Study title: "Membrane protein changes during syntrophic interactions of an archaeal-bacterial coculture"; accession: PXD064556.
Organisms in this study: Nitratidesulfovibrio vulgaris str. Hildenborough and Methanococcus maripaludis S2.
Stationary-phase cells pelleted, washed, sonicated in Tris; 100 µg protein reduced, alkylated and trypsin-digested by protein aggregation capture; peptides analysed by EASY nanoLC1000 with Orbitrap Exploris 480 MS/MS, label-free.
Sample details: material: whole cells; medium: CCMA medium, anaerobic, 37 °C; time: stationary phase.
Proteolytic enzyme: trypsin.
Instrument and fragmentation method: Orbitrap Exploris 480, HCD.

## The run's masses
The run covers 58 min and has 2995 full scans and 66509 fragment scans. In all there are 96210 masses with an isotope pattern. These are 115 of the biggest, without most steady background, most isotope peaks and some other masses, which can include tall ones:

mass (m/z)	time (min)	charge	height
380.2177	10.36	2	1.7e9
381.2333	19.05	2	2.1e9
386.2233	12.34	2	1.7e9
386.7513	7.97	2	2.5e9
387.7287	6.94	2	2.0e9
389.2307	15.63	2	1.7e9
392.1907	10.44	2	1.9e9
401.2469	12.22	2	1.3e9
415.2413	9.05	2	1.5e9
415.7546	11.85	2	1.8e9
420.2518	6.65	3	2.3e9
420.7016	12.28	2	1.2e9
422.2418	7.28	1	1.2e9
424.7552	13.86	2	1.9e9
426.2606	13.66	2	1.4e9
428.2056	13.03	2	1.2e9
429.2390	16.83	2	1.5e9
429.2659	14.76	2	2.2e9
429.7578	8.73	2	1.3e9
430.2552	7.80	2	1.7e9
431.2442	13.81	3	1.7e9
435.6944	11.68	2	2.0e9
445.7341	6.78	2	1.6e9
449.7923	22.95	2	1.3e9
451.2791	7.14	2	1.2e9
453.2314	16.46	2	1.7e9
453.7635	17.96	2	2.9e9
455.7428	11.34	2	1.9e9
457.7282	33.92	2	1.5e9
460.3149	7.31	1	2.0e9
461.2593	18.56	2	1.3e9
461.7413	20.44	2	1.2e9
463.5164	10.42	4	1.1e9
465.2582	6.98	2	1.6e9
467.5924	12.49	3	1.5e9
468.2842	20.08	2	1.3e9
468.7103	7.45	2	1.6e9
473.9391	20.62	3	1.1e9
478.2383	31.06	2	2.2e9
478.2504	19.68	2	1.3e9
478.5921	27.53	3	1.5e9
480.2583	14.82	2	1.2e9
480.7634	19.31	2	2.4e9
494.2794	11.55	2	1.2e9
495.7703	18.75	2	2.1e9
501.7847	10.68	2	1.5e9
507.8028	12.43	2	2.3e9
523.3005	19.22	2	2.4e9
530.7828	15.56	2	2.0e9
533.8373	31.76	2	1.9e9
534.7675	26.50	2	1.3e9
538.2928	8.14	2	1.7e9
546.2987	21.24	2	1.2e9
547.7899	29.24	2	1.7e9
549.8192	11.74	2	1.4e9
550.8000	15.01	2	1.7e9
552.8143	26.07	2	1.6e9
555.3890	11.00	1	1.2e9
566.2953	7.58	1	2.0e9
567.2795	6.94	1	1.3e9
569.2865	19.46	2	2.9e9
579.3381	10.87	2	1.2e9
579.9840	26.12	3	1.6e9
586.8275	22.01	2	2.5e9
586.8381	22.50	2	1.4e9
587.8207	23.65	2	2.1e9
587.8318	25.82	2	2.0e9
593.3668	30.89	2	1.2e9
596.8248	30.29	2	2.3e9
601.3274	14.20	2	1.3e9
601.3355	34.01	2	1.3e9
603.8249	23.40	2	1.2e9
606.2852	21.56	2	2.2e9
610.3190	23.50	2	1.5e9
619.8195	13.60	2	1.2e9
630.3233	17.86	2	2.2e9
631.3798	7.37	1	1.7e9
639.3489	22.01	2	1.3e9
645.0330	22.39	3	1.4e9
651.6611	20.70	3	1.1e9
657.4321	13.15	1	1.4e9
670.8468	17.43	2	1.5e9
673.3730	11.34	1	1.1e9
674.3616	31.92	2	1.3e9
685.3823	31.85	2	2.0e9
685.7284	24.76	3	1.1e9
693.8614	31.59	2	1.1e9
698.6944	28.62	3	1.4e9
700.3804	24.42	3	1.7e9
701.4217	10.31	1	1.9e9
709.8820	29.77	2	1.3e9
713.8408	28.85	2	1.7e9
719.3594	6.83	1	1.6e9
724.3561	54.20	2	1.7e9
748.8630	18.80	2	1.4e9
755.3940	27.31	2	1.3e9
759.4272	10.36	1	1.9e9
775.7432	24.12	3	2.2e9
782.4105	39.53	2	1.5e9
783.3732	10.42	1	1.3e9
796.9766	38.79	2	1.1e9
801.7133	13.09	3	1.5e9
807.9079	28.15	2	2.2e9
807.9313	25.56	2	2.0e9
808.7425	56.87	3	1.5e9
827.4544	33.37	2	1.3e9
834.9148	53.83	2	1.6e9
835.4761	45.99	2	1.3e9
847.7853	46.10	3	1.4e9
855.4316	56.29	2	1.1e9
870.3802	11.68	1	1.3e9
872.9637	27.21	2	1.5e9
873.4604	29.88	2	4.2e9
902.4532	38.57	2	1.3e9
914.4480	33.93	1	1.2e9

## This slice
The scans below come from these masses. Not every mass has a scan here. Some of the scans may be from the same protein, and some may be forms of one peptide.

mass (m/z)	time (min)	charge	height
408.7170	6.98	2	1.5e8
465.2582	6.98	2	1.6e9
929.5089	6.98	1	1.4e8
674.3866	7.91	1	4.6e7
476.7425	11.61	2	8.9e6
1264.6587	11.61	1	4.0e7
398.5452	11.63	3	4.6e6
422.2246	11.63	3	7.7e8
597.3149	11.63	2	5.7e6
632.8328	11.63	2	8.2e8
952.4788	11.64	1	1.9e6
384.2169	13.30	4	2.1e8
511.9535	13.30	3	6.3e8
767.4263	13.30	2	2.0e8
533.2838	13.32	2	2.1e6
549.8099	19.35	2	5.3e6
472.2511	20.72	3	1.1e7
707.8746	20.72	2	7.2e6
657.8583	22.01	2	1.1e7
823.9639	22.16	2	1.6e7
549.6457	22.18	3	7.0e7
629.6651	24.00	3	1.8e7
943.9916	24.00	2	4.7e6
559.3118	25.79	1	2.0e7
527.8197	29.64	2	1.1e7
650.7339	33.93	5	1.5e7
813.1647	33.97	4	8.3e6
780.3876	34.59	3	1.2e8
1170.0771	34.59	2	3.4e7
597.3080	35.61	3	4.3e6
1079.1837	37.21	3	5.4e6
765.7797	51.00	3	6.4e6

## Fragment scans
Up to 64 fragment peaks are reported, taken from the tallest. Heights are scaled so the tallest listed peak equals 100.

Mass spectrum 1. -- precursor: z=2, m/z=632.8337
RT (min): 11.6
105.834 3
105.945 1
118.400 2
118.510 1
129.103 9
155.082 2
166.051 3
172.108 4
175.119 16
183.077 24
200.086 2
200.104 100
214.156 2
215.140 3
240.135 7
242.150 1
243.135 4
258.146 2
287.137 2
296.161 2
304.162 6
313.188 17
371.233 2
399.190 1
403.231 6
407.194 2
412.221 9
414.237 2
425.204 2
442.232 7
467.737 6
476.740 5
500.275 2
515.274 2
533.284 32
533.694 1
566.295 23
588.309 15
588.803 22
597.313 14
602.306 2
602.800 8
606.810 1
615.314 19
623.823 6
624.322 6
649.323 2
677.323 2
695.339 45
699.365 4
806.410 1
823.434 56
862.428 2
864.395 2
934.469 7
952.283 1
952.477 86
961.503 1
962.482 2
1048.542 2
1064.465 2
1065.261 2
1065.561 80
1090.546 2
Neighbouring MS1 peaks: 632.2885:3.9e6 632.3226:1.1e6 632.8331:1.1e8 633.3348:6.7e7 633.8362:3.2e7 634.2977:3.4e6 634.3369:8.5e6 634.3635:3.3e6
Identified fragments: y1 +R (175.119); y2 +E (304.162); y3 +V (403.231); y4 +Y (566.295); y5 +E (695.339); y6 +K (823.434); y6^2 (412.221); y7 +E (952.477); y7^2 (476.740); y8 +I (1065.561); y8^2 (533.284); y9^2 +Q (597.313); b2 +AQ (200.104); b3 +I (313.188); b4 +E (442.232); b6 +KE (699.365); b7 +Y (862.428); b8 +V (961.503); b9 +E (1090.546); y2-17 (287.137); y5-18 (677.323); y6-17 (806.410); y7-18 (934.469); y7-18^2 (467.737); y8-17 (1048.542); y9-18^2 (588.309); y9-17^2 (588.803); b2-17 (183.077); b3-17 (296.161); b4-17 (425.204); a2 (172.108); a4 (414.237); p-18^2 (623.823); p-17^2 (624.322); internal QI-28 (214.156); internal IE-28 (215.140); internal EK-18 (240.135); internal QI (242.150); internal IE (243.135); internal EK (258.146); internal IEK (371.233); internal IEKE (500.275)
Matches: {"AQIEKEYVER": "99%"}

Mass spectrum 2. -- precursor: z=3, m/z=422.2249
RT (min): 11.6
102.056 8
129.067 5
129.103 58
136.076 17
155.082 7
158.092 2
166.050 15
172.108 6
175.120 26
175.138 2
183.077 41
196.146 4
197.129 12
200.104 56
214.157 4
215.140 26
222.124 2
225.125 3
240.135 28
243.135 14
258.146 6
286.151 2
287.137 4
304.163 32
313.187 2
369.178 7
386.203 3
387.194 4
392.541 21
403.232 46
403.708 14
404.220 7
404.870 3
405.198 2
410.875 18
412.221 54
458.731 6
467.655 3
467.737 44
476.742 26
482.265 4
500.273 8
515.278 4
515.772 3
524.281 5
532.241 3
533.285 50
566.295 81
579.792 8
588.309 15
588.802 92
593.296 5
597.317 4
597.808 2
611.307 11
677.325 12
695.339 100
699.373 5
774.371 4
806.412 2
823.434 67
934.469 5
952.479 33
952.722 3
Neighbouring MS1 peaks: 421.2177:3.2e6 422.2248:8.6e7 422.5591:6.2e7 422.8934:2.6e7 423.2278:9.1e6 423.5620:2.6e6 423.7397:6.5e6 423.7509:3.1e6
Same neutral mass as scan 1, in a different charge state and at about the same time. Shared peaks include scan 1's y4, y5, y6, y6^2, y7, y7^2, y8^2 and y9^2.
Identified fragments: y1 +R (175.120); y2 +E (304.163); y3 +V (403.232); y4 +Y (566.295); y5 +E (695.339); y6 +K (823.434); y6^2 (412.221); y7 +E (952.479); y7^2 (476.742); y8^2 +I (533.285); y9^2 +Q (597.317); b2 +AQ (200.104); b3 +I (313.187); b6 +EKE (699.373); y1-17 (158.092); y2-18 (286.151); y2-17 (287.137); y3-17 (386.203); y5-18 (677.325); y6-17 (806.412); y6-17^2 (403.708); y7-18 (934.469); y7-18^2 (467.737); y8-18^2 (524.281); y9-18^2 (588.309); y9-17^2 (588.802); b2-17 (183.077); a2 (172.108); internal IE-28 (215.140); internal IE-18 (225.125); internal EK-18 (240.135); internal IE (243.135); internal EK (258.146); internal IEKE (500.273); E immonium (102.056); Y immonium (136.076)
Matches: {"AQIEKEYVER": "99%"}

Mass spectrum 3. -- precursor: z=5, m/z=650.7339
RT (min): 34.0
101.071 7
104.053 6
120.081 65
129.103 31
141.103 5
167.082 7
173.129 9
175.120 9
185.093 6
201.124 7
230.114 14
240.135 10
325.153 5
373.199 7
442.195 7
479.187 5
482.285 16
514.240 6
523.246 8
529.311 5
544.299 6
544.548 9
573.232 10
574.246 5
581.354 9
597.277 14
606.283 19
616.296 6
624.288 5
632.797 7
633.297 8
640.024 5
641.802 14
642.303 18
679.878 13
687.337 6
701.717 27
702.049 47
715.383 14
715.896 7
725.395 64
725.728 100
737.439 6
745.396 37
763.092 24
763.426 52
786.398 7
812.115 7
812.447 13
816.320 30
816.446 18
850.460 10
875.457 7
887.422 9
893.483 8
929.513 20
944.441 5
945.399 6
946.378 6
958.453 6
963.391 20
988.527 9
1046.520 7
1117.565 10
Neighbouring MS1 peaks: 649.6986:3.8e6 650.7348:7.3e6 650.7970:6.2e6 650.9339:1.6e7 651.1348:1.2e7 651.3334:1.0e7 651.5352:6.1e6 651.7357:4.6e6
Identified fragments: y1 +R (175.120); y6 (745.396); y6^2 (373.199); y8 +IA (929.513); y9^2 +K (529.311); y18^3 (701.717); y19^3 +A (725.395); y20^3 +L (763.092); y21^3 +F (812.115); y22^3 +D (850.460); b5 (442.195); b6 +M (573.232); b8 +QD (816.320); b9 +F (963.391); b9-18 (945.399); b9-17 (946.378); a2 (141.103); Q immonium (101.071); M immonium (104.053); F immonium (120.081); y18^3 isotope (702.049); y19^3 isotope (725.728); y20^3 isotope (763.426); y21^3 isotope (812.447)
Matches: {"APDGTMQDFLAGENRYALLEKIAPEESKR": "90%"}

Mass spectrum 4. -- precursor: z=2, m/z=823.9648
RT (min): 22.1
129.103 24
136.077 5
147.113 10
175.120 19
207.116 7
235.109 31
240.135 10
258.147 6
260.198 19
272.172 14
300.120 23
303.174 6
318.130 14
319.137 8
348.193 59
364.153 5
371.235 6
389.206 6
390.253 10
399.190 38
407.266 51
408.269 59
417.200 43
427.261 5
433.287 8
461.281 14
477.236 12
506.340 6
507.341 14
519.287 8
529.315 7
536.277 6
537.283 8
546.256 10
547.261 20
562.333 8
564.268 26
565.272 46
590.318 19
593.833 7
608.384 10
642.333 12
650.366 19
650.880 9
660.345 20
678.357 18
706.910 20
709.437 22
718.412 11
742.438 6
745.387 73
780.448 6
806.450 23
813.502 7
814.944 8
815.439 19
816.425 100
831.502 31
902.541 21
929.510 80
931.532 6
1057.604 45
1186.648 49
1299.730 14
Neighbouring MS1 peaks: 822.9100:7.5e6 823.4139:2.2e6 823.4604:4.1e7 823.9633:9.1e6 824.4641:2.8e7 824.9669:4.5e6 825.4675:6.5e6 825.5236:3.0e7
Against scan 3, the neutral mass is about 1602.72 Da lighter. The peaks in common include that scan's y1, y6 and y8.
Identified fragments: y1 +R (175.120); y3 +SK (390.253); y4 +E (519.287); y6 +PE (745.387); y7 +A (816.425); y8 +I (929.510); y9 +K (1057.604); y10 +E (1186.648); y10^2 (593.833); y11 +L (1299.730); y11^2 (650.366); y12^2 +L (706.910); y13^2 +A (742.438); b2 +YA (235.109); b3 +L (348.193); b4 +L (461.281); b5 +E (590.318); b6 +K (718.412); b7 +I (831.502); b8 +A (902.541); b7-18 (813.502); a2 (207.116); p-17^2 (815.439); internal EK-18 (240.135); internal EK (258.147); Y immonium (136.077)
Matches: {"YALLEKIAPEESKR": "99%"}

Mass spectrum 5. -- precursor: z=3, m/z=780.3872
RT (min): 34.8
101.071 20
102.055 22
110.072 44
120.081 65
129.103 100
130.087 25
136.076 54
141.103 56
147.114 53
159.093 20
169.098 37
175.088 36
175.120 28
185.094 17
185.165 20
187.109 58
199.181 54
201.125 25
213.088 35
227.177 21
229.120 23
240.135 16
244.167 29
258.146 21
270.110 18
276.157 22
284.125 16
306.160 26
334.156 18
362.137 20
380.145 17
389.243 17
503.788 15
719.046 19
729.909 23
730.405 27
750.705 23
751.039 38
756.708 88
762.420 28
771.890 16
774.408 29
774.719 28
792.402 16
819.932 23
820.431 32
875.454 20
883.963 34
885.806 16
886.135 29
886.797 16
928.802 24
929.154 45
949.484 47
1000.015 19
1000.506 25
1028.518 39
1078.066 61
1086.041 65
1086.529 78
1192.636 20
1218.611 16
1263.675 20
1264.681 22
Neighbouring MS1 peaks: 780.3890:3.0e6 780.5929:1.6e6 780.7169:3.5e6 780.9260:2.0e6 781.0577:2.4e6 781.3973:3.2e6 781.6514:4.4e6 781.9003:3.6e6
Identified fragments: y1 +K (147.114); y2 +E (276.157); y3 +L (389.243); y8^2 (503.788); y10 +GE (1192.636); y11 +A (1263.675); y13^2 +FL (762.420); y14^2 +D (819.932); y15^2 +Q (883.963); y16^2 +M (949.484); y17^2 +T (1000.015); y18^2 +G (1028.518); y19^2 +D (1086.041); y20^3 +P (756.708); b2 +AP (169.098); b3 +D (284.125); y1-18 (129.103); y1-17 (130.087); y2-18 (258.146); y15-17^2 (875.454); a2 (141.103); p-17^3 (774.719); internal PDG (270.110); Q immonium (101.071); E immonium (102.055); F immonium (120.081); Y immonium (136.076); y14^2 isotope (820.431); y11 isotope (1264.681)
Matches: {"APDGTMQDFLAGENRYALLEK": "99%"}

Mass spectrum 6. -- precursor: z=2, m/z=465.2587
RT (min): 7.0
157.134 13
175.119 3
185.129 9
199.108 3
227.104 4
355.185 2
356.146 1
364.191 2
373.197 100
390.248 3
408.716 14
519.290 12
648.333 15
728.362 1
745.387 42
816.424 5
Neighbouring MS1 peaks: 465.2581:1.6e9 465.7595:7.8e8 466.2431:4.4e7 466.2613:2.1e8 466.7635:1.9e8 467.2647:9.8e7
Against scan 4, this peptide measures about 717.41 Da lighter. Shared peaks include that scan's y1, y3, y4, y6 and y7. Moved by the same mass: that scan's b8 to 185.129 (b2 here).
Identified fragments: y1 +R (175.119); y3 +SK (390.248); y4 +E (519.290); y5 +E (648.333); y6 +P (745.387); y6^2 (373.197); y7 +A (816.424); y7^2 (408.716); b2 +IA (185.129); y6-17 (728.362); y6-18^2 (364.191); a2 (157.134); internal PE-28 (199.108); internal PE (227.104); internal PEE (356.146)
Matches: {"IAPEESKR": "99%"}

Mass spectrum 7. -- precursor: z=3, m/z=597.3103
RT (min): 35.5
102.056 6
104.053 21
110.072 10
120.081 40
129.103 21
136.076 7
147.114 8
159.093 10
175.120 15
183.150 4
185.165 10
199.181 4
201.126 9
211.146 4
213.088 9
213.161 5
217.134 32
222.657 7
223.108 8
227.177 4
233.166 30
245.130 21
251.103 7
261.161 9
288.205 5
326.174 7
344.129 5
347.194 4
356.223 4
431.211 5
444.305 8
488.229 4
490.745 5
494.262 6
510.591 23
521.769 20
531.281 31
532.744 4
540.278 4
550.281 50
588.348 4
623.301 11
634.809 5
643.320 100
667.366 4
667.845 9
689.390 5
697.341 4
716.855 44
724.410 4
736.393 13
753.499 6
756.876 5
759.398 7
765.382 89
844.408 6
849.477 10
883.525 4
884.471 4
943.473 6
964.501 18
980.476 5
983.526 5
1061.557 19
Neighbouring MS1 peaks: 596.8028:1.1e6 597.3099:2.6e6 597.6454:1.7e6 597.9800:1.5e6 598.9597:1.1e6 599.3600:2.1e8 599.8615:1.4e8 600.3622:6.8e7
Identified fragments: y1 +R (175.120); y3 +IR (444.305); y3^2 (222.657); y9^2 (521.769); y10^2 +G (550.281); y11^2 +W (643.320); y12^2 +F (716.855); y13^2 +P (765.382); y13^3 (510.591); b2 +FL (261.161); y11-17^2 (634.809); y13-17^2 (756.876); a2 (233.166); internal LP-28 (183.150); internal LP (211.146); internal PF-28 (217.134); internal PF (245.130); internal PFW (431.211); internal PFWG (488.229); E immonium (102.056); F immonium (120.081); W immonium (159.093)
Matches: {"FLPFWGPGEEADIRR": "99%"}
Another precursor seems to contribute: MPDLIEFAEK (2+, m/z 596.80): y1 (147.114); b3 (344.129); y3 (347.194); y4 (494.262); y6 (736.393); y7 (849.477); y8 (964.501); y9 (1061.557)

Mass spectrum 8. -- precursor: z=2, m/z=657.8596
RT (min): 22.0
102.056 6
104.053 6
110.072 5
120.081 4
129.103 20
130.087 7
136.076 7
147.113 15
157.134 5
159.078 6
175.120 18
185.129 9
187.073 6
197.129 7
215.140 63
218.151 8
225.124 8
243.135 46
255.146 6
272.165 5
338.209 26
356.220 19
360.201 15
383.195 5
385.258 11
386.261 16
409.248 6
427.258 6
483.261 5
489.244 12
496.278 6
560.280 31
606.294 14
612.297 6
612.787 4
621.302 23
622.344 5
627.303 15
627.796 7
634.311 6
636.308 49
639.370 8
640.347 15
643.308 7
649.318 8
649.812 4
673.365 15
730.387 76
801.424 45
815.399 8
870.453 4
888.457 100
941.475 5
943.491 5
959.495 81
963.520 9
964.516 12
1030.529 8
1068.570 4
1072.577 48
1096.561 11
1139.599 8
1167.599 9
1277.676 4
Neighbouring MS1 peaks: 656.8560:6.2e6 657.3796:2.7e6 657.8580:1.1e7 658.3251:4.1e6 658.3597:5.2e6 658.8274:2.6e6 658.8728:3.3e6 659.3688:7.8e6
Identified fragments: y1 +R (175.120); y3 +GQ (360.201); y4 +E (489.244); y5 +A (560.280); y6 +L (673.365); y7 +G (730.387); y8 +A (801.424); y9 +S (888.457); y10 +A (959.495); y11 +L (1072.577); b2 +EI (243.135); b3 +L (356.220); b4 +A (427.258); y9-18 (870.453); y10-18 (941.475); b2-18 (225.124); b3-18 (338.209); b4-18 (409.248); b5-18 (496.278); a1 (102.056); a2 (215.140); internal LA-28 (157.134); internal AS (159.078); internal LA (185.129); internal EG (187.073)
Matches: {"EILASAGLAEGQR": "99%"}

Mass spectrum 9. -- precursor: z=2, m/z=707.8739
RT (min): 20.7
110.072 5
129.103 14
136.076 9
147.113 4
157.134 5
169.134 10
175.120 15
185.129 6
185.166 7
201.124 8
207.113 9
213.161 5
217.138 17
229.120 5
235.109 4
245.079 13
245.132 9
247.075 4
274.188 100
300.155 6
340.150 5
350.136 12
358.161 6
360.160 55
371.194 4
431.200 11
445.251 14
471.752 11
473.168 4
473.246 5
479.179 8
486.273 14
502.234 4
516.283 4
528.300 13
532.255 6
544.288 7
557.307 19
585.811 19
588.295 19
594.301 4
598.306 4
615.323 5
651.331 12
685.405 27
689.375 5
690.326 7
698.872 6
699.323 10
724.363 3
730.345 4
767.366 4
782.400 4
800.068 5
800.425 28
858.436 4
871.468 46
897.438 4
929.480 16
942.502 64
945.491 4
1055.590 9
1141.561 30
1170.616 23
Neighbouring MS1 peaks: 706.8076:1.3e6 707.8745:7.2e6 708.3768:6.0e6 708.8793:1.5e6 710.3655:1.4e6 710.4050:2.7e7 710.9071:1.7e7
Identified fragments: y1 +R (175.120); y2 +V (274.188); y4 +PD (486.273); y5 +A (557.307); y6 +K (685.405); y7 +D (800.425); y8 +A (871.468); y9 +A (942.502); y9^2 (471.752); y10 +I (1055.590); y10^2 (528.300); y11 +D (1170.616); y11^2 (585.811); y12^2 +M (651.331); b2 +LM (245.132); b3 +D (360.160); b4 +I (473.246); b5 +A (544.288); b6 +A (615.323); b7 +D (730.345); b8 +K (858.436); b9 +A (929.480); b11 +PD (1141.561); a2 (217.138); a4 (445.251); a5 (516.283); p-18^2 (698.872); internal IA-28 (157.134); internal IA (185.129); internal DI-28 (201.124); internal DI (229.120); internal MD (247.075); internal DIA (300.155); internal DIAA (371.194); internal MDIA (431.200)
Matches: {"LMDIAADKAPDVR": "99%"}

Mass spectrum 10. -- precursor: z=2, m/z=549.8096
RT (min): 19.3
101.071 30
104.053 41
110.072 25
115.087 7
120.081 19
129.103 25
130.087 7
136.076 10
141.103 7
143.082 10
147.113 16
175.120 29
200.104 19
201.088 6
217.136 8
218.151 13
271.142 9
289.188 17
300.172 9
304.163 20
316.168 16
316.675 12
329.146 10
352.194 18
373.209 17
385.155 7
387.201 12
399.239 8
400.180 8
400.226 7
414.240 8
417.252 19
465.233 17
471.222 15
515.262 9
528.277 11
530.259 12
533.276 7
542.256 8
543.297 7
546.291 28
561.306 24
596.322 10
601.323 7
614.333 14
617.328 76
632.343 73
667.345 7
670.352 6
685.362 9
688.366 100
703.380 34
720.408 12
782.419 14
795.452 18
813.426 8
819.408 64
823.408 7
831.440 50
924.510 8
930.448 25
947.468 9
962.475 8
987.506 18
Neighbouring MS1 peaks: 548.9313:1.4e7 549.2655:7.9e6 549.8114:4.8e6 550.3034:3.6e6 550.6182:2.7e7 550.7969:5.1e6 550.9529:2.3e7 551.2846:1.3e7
Identified fragments: y1 +R (175.120); y2 +E (304.163); y4 +PE (530.259); y6^2 +LR (400.226); b2 +LW (300.172); b6 (795.452); y6-17 (782.419)
Matches: {"LWLRPEER": "50%", "something else": "50%"}

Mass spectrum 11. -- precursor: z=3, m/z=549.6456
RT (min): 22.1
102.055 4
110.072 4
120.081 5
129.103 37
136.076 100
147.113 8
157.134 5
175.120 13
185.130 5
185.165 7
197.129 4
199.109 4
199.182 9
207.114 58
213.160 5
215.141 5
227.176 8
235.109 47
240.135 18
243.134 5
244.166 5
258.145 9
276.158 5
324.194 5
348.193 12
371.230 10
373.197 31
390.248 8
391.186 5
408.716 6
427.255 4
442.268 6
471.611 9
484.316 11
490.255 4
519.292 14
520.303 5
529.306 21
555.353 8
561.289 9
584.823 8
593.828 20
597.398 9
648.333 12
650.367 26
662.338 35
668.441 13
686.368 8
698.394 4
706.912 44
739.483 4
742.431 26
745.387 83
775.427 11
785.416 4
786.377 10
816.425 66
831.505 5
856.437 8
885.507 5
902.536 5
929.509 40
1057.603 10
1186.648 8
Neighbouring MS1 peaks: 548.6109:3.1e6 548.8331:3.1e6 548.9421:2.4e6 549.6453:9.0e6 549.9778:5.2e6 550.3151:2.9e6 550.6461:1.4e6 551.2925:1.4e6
The same neutral mass as scan 4, in a different charge state and at about the same time. Recurring here: scan 4's y7, y8, y9, y10, y10^2, y11^2, y12^2 and y13^2.
Identified fragments: y1 +R (175.120); y3 +SK (390.248); y4 +E (519.292); y5 +E (648.333); y6 +P (745.387); y6^2 (373.197); y7 +A (816.425); y7^2 (408.716); y8 +I (929.509); y9 +K (1057.603); y9^2 (529.306); y10 +E (1186.648); y10^2 (593.828); y11^2 +L (650.367); y12^2 +L (706.912); y12^3 (471.611); y13^2 +A (742.431); b2 +YA (235.109); b3 +L (348.193); b7 (831.505); b8 +A (902.536); y9-18^2 (520.303); y10-18^2 (584.823); y12-17^2 (698.394); b8-17 (885.507); a2 (207.114); internal AL-28 (157.134); internal AL (185.130); internal LL-28 (199.182); internal LE-28 (215.141); internal LL (227.176); internal EK-18 (240.135); internal LE (243.134); internal EK (258.145); internal LEK (371.230); internal ALLE (427.255); internal EKIA (442.268); internal LLEK (484.316); E immonium (102.055); Y immonium (136.076)
Matches: {"YALLEKIAPEESKR": "99%"}

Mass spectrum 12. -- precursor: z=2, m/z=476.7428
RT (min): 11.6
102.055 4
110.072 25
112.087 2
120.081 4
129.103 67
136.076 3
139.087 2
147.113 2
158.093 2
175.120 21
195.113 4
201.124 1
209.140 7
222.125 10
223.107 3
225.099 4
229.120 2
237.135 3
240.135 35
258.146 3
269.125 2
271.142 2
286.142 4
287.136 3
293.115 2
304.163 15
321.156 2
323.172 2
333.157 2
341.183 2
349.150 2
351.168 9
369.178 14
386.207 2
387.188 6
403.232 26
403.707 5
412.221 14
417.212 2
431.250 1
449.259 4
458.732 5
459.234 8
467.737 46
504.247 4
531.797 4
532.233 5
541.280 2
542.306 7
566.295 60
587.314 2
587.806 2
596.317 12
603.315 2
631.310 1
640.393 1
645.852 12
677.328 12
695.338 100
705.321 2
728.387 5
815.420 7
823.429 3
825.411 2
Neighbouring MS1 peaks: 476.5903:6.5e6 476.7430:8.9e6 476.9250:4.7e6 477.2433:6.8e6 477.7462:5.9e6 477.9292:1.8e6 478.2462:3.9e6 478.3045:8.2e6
Compared with scan 1, the neutral mass is about 312.18 Da lighter. The two peak together, so the shorter may have broken off the longer in the ion source. Shared peaks include scan 1's y1, y2, y3, y4, y5, y6 and y6^2. Moved by the same mass: that scan's b6 to 387.188 (b3 here).
Identified fragments: y1 +R (175.120); y2 +E (304.163); y3 +V (403.232); y4 +Y (566.295); y5 +E (695.338); y6 +K (823.429); y6^2 (412.221); b2 +EK (258.146); b3 +E (387.188); y1-17 (158.093); y2-17 (287.136); y3-17 (386.207); y5-18 (677.328); y6-17^2 (403.707); b2-18 (240.135); b3-18 (369.178); b5-18 (631.310); a1 (102.055); p-18^2 (467.737); internal VE-28 (201.124); internal VE (229.120); internal EY (293.115); R-17 immonium (112.087); Y immonium (136.076)
Matches: {"EKEYVER": "99%"}

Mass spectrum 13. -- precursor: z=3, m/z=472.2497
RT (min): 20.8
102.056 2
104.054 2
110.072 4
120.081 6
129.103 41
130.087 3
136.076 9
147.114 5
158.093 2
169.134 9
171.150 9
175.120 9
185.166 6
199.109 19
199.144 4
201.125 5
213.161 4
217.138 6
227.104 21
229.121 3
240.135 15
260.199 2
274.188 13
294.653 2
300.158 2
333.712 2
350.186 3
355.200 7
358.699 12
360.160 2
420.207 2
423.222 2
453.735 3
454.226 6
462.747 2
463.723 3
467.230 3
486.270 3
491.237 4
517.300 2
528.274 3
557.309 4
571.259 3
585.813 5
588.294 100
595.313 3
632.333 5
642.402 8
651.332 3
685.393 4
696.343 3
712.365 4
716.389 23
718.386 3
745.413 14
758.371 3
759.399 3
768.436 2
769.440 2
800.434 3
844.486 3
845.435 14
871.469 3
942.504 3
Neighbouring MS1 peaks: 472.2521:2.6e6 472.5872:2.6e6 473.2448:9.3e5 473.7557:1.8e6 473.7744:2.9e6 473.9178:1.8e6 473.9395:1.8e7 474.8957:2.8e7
The same neutral mass as scan 9, at another charge and at about the same time. Recurring here: that scan's y2, y4, y5, y7, y8, y9, y11^2 and y12^2.
Identified fragments: y1 +R (175.120); y2 +V (274.188); y4 +PD (486.270); y5 +A (557.309); y7 +DK (800.434); y8 +A (871.469); y9 +A (942.504); y11^2 +DI (585.813); y12^2 +M (651.332); b3 +LMD (360.160); y1-17 (158.093); y9-18^2 (462.747); a2 (217.138); M immonium (104.054)
Matches: {"LMDIAADKAPDVR": "90%"}

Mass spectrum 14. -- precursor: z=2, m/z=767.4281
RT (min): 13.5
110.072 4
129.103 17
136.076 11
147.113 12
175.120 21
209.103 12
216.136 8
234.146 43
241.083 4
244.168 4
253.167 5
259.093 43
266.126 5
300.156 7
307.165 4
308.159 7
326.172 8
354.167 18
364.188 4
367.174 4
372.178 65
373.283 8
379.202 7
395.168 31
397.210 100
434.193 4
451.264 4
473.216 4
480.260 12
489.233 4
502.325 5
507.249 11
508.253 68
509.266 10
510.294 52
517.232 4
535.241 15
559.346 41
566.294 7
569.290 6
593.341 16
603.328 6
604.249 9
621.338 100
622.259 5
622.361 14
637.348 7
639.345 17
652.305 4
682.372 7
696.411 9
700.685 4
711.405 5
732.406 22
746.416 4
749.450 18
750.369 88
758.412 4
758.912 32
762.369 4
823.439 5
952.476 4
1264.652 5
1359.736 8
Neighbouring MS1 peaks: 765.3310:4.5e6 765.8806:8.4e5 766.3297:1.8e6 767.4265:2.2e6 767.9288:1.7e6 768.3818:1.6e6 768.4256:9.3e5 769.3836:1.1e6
Against scan 2, the neutral mass is about 269.19 Da heavier. Shared peaks include scan 2's y1, y4, y6 and y7.
Identified fragments: y1 +R (175.120); y4 +YVE (566.294); y6 +KE (823.439); y7 +E (952.476); y10 +AQI (1264.652); b6 (711.405); b11 (1359.736); b2-17 (253.167); p-18^2 (758.412); p-17^2 (758.912); Y immonium (136.076)
Matches: {"LRAQIEKEYVER": "90%"}

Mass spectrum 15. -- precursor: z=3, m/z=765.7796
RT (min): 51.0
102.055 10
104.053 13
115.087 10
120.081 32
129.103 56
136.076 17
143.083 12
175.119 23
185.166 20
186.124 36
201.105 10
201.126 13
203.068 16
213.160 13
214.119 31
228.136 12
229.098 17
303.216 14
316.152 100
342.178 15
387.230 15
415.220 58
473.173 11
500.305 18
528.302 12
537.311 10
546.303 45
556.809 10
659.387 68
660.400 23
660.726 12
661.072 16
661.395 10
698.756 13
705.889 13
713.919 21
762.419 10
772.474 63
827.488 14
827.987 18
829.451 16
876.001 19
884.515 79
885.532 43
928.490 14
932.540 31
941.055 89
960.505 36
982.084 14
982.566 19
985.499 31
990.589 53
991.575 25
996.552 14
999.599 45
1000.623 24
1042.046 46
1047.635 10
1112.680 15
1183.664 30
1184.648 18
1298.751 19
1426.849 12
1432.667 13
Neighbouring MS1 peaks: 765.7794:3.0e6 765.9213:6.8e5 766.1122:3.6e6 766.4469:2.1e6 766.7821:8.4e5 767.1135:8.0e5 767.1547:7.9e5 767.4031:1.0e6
Identified fragments: y1 +R (175.119); y2 +K (303.216); y4 +NE (546.303); y5 +L (659.387); y6 +L (772.474); y8 +NL (999.599); y8^2 (500.305); y9 +I (1112.680); y11 +DA (1298.751); y12 +K (1426.849); y12^2 (713.919); y14^2 +NI (827.488); y15^2 +N (884.515); y16^2 +I (941.055); y17^2 +V (990.589); y17^3 (660.726); b2 +SD (203.068); b3 +I (316.152); b4 +V (415.220); b5 +I (528.302); b10^2 (556.809); b13^2 +AIN (705.889); b14^2 +L (762.419); b17^2 +LLN (932.540); y8-17 (982.566); y15-17^2 (876.001); y17-17^2 (982.084); internal IV-28 (185.166); internal IV (213.160); internal IN (228.136); internal INN (342.178); E immonium (102.055); y14^2 isotope (827.987)
Matches: {"SDIVINNIKDAINLLLNEKR": "99%"}

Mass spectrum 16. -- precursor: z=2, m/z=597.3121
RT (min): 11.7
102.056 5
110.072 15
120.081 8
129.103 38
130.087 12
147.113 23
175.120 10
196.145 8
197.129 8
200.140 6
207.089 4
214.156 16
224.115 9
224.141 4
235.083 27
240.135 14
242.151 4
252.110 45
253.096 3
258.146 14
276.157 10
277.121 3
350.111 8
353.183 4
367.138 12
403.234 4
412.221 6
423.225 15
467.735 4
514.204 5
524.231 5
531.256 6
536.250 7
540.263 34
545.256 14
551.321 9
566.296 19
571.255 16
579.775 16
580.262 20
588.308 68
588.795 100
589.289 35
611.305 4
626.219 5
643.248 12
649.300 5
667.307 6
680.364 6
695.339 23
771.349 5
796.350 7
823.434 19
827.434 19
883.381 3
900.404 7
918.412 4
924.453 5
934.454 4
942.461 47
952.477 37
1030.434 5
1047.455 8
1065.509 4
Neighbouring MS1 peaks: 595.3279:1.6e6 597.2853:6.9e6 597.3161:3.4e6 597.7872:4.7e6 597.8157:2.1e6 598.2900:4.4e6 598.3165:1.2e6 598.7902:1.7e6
Compared with scan 1, this peptide measures about 71.04 Da lighter. The two peak together, so the shorter may have broken off the longer in the ion source. Shared peaks include that scan's y1, y3, y4, y5, y6, y6^2 and y7. Moved by the same mass: scan 1's b3 to 242.151 (b2 here).
Identified fragments: y1 +R (175.120); y3 +VE (403.234); y4 +Y (566.296); y5 +E (695.339); y6 +K (823.434); y6^2 (412.221); y7 +E (952.477); b2 +QI (242.151); y7-18^2 (467.735); b2-18 (224.141); b3-18 (353.183); b5-17 (611.305); a2 (214.156); p-18^2 (588.308); E immonium (102.056)
Matches: {"QIEKEYVER": "99%"}

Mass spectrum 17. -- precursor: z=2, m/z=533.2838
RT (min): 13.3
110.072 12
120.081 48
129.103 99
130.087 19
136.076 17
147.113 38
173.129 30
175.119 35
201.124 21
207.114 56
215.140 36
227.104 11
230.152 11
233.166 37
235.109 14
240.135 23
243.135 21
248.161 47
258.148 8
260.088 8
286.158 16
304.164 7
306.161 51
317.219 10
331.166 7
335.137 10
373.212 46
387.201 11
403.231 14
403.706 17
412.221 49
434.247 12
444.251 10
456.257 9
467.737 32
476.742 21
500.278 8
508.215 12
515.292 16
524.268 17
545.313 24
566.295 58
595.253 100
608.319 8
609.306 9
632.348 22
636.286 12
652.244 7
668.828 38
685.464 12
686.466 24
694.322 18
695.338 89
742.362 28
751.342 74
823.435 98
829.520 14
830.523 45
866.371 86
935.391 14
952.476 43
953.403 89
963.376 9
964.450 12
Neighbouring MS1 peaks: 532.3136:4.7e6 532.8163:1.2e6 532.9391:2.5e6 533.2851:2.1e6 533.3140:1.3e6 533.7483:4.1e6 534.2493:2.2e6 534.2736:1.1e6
Against scan 12, the neutral mass is about 113.08 Da heavier. Recurring here: that scan's y1, y2, y3, y4, y5, y6 and y6^2. Shifted by that mass: that scan's b3 to 500.278 (b4 here).
Identified fragments: y1 +R (175.119); y2 +E (304.164); y3 +V (403.231); y4 +Y (566.295); y5 +E (695.338); y6 +K (823.435); y6^2 (412.221); y7 +E (952.476); y7^2 (476.742); b2 +IE (243.135); b4 +KE (500.278); y6-17^2 (403.706); y7-18^2 (467.737); a2 (215.140); Y immonium (136.076)
Matches: {"IEKEYVER": "99%"}

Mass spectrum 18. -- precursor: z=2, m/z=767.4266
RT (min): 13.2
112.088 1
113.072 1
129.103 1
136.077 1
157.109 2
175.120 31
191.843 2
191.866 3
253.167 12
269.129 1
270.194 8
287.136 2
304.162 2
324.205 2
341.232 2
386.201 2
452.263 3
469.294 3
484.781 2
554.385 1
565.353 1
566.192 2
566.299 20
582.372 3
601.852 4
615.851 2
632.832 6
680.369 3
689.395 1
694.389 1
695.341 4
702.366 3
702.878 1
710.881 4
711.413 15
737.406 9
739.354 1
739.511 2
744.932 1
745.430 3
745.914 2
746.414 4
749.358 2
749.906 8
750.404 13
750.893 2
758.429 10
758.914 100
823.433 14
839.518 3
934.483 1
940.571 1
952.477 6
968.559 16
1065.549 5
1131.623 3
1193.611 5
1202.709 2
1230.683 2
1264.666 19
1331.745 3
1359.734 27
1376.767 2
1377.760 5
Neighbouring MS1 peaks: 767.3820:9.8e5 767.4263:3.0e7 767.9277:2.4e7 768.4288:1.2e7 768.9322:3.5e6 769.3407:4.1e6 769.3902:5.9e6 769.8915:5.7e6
Same precursor as scan 14 and at about the same time. Shared peaks include that scan's b6, b11, y1, y4, y6, y7 and y10.
Identified fragments: y1 +R (175.120); y2 +E (304.162); y4 +YV (566.299); y5 +E (695.341); y6 +K (823.433); y7 +E (952.477); y8 +I (1065.549); y9 +Q (1193.611); y10 +A (1264.666); y10^2 (632.832); y11^2 +R (710.881); b2 +LR (270.194); b3 +A (341.232); b4 +Q (469.294); b5 +I (582.372); b6 +E (711.413); b7 +K (839.518); b8 +E (968.559); b8^2 (484.781); b9 +Y (1131.623); b10 +V (1230.683); b10^2 (615.851); b11 +E (1359.734); b11^2 (680.369); y1-18 (157.109); y2-17 (287.136); y3-17 (386.201); y11-17^2 (702.366); b2-17 (253.167); b3-17 (324.205); b4-17 (452.263); b5-17 (565.353); b6-17 (694.389); a11 (1331.745); p-18^2 (758.429); p-17^2 (758.914); R-17 immonium (112.088); Y immonium (136.077)
Matches: {"LRAQIEKEYVER": "99%"}

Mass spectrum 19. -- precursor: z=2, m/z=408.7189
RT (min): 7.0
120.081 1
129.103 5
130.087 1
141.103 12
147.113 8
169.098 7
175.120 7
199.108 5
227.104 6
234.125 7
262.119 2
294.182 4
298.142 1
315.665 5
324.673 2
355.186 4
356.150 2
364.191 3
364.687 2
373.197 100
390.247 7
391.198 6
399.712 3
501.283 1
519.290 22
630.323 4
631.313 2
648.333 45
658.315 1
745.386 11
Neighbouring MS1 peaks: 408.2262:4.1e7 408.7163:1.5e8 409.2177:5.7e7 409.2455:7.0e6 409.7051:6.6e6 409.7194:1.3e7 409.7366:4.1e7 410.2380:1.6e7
Relative to scan 6, the neutral mass is about 113.08 Da lighter. The two peak together, so the shorter may have broken off the longer in the ion source. Recurring here: that scan's y1, y3, y4, y5, y6 and y6^2.
Identified fragments: y1 +R (175.120); y3 +SK (390.247); y4 +E (519.290); y5 +E (648.333); y5^2 (324.673); y6 +P (745.386); y6^2 (373.197); b2 +AP (169.098); b3 +E (298.142); y4-18 (501.283); y5-18 (630.323); y5-17 (631.313); y5-18^2 (315.665); y6-18^2 (364.191); y6-17^2 (364.687); a2 (141.103); p-18^2 (399.712); internal PE-28 (199.108); internal PE (227.104)
Matches: {"APEESKR": "99%"}

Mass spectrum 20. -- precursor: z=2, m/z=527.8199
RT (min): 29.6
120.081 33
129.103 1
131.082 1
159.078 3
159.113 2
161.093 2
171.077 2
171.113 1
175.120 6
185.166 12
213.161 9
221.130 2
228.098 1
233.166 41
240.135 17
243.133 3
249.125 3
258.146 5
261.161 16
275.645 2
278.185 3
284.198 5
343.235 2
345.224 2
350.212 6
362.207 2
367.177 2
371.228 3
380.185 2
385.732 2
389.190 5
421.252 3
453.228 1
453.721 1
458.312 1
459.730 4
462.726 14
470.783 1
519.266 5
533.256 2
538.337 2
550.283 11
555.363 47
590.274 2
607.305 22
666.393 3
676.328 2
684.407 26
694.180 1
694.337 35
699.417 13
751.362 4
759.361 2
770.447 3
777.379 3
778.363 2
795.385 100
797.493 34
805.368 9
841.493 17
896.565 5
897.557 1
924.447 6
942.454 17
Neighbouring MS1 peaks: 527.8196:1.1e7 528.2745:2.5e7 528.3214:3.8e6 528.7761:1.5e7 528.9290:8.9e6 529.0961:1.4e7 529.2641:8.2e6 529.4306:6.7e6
Identified fragments: y1 +R (175.120); y3 +GI (345.224); y4 +L (458.312); y5 +P (555.363); y5^2 (278.185); y6 +E (684.407); y7 +L (797.493); y8 +V (896.565); b2 +AS (159.078); b3 +V (258.146); b4 +L (371.228); y5-17 (538.337); y6-18 (666.393); b3-18 (240.135); a2 (131.082); a4 (343.235); internal LGI (284.198)
Matches: {"ASVLEPLGIR": "99%"}
Another precursor seems to contribute: LFTSGPMFR (2+, m/z 528.28): b2 (261.161); b3 (362.207); y3 (453.228); y4 (550.283); y5 (607.305); y6 (694.337); y7 (795.385); y8 (942.454)

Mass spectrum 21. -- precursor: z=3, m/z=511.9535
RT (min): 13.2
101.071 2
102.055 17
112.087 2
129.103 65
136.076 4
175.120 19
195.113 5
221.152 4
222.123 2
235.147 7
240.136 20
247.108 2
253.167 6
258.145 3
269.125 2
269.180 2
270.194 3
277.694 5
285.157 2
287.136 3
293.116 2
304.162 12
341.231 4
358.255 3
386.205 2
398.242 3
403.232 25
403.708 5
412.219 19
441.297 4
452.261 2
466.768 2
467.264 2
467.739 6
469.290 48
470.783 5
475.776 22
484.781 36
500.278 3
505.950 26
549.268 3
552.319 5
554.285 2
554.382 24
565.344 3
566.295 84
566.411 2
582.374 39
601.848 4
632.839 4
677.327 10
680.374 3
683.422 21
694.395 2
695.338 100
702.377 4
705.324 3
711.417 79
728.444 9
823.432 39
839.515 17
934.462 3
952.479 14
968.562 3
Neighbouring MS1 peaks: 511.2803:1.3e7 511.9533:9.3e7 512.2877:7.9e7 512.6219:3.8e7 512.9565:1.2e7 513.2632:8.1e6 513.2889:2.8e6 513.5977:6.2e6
The same neutral mass as scan 18, in a different charge state and at about the same time. Recurring here: that scan's b8^2, b11^2, y1, y2, y4, y5, y6 and y7.
Identified fragments: y1 +R (175.120); y2 +E (304.162); y3 +V (403.232); y4 +Y (566.295); y5 +E (695.338); y6 +K (823.432); y6^2 (412.219); y7 +E (952.479); b2 +LR (270.194); b3 +A (341.231); b4 +Q (469.290); b4^2 (235.147); b5 +I (582.374); b6 +E (711.417); b7 +K (839.515); b8 +E (968.562); b8^2 (484.781); b11^2 +YVE (680.374); y2-17 (287.136); y3-17 (386.205); y4-17 (549.268); y5-18 (677.327); y6-17^2 (403.708); y7-18 (934.462); y7-18^2 (467.739); b2-17 (253.167); b4-17 (452.261); b5-17 (565.344); b6-17 (694.395); b8-18^2 (475.776); a4 (441.297); a5 (554.382); a6 (683.422); p-18^3 (505.950); internal EK-18 (240.136); internal EK (258.145); internal EY (293.116); Q immonium (101.071); E immonium (102.055); R-17 immonium (112.087); Y immonium (136.076)
Matches: {"LRAQIEKEYVER": "99%"}

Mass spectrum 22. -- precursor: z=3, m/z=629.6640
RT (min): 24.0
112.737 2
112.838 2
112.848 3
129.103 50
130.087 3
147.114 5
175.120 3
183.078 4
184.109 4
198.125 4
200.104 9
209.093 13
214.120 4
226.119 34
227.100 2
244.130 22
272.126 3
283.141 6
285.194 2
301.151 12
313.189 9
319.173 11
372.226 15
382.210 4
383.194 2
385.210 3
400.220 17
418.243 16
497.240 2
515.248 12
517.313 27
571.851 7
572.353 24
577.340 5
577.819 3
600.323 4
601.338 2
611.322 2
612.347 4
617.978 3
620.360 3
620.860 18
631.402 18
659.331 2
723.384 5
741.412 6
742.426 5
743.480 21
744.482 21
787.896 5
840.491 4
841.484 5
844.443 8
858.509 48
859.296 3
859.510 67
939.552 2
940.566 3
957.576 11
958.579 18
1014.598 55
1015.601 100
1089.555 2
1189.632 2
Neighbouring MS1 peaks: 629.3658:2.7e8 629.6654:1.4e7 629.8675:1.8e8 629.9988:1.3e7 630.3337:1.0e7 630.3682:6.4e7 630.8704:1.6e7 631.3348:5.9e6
Relative to scan 2, this peptide measures about 622.32 Da heavier. Shared peaks include that scan's b2 and b3. Shifted by that mass, divided by the ion's charge: that scan's y6^2 to 723.384 (y11^2 here), y7^2 to 787.896 (y12^2 here), y8^2 to 844.443 (y13^2 here).
Identified fragments: y1 +K (147.114); y10^2 (659.331); y11^2 +K (723.384); y12^2 +E (787.896); y13^2 +I (844.443); b2 +AQ (200.104); b3 +I (313.189); y1-18 (129.103); y1-17 (130.087); b2-17 (183.078); a3 (285.194)
Matches: {"AQIEKEYVERYSMLK": "90%"}
Another precursor seems to contribute: DKGVDLIVVGSR (2+, m/z 629.37): y1 (175.120); b2 (244.130); b3 (301.151); y3 (319.173); b4 (400.220); y4 (418.243); b5 (515.248); y5 (517.313); y7 (743.480); b8 (840.491); y8 (858.509); b9 (939.552); y9 (957.576); y10 (1014.598)

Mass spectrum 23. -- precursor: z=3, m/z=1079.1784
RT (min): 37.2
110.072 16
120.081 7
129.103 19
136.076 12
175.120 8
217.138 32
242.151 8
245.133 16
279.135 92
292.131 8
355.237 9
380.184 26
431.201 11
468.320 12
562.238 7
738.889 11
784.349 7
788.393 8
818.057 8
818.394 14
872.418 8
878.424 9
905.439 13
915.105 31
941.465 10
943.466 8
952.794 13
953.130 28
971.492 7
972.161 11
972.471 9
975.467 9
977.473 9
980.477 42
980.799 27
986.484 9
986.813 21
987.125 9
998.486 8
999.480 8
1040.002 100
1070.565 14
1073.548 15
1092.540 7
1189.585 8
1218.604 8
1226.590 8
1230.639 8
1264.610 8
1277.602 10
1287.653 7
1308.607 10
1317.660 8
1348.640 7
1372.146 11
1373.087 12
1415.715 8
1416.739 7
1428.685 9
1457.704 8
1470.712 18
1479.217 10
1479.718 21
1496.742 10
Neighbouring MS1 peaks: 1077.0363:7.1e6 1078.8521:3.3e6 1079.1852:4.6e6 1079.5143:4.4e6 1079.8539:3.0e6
Identified fragments: no assignments
Matches: no confident match

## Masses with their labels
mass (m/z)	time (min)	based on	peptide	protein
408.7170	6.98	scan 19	APEESKR	poR
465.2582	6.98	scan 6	IAPEESKR	poR
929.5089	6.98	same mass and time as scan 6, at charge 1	IAPEESKR	poR
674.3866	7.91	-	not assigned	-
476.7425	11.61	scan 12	EKEYVER	poR
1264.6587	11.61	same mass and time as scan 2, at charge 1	AQIEKEYVER	poR
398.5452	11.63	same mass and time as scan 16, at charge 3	QIEKEYVER	poR
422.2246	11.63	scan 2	AQIEKEYVER	poR
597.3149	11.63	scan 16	QIEKEYVER	poR
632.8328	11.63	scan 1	AQIEKEYVER	poR
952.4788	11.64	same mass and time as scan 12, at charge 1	EKEYVER	poR
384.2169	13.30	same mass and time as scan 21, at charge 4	LRAQIEKEYVER	poR
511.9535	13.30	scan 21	LRAQIEKEYVER	poR
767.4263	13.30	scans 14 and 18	LRAQIEKEYVER	poR
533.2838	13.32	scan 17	IEKEYVER	poR
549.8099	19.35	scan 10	LWLRPEER (uncertain)	Heptosyltransferase family protein (Q72DD1), if the peptide is right
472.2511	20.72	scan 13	LMDIAADKAPDVR	Heptosyltransferase family protein (Q72DD1)
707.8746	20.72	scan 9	LMDIAADKAPDVR	Heptosyltransferase family protein (Q72DD1)
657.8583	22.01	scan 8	EILASAGLAEGQR	Heptosyltransferase family protein (Q72DD1)
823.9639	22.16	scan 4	YALLEKIAPEESKR	poR
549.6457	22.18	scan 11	YALLEKIAPEESKR	poR
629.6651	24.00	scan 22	AQIEKEYVERYSMLK	poR
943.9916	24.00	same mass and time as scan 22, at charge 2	AQIEKEYVERYSMLK	poR
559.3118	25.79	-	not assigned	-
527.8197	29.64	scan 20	ASVLEPLGIR	Heptosyltransferase family protein (Q72DD1)
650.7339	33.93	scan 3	APDGTMQDFLAGENRYALLEKIAPEESKR	poR
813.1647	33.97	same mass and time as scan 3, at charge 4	APDGTMQDFLAGENRYALLEKIAPEESKR	poR
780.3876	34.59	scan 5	APDGTMQDFLAGENRYALLEK	poR
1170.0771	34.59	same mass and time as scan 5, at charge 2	APDGTMQDFLAGENRYALLEK	poR
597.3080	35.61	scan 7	FLPFWGPGEEADIRR	Heptosyltransferase family protein (Q72DD1)
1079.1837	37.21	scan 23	not assigned	-
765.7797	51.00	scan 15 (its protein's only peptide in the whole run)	SDIVINNIKDAINLLLNEKR	HAD family hydrolase (A0A8T3W5L5) (rests on one peptide)

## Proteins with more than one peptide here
- Scans 1, 2, 3, 4, 5, 6, 11, 12, 14, 16, 17, 18, 19, 21 and 22: 11 peptides of Pyruvate:ferredoxin oxidoreductase (poR, Q726T1, Nitratidesulfovibrio vulgaris). These scans cover residues 1120-1165 of its 1215 residues.
- Scans 7, 8, 9, 13 and 20: 4 peptides of Heptosyltransferase family protein (DVU_0998, Q72DD1, Nitratidesulfovibrio vulgaris). These scans cover residues 144-153, 173-185 and 208-235 of its 351 residues. Scan 10 may belong here too.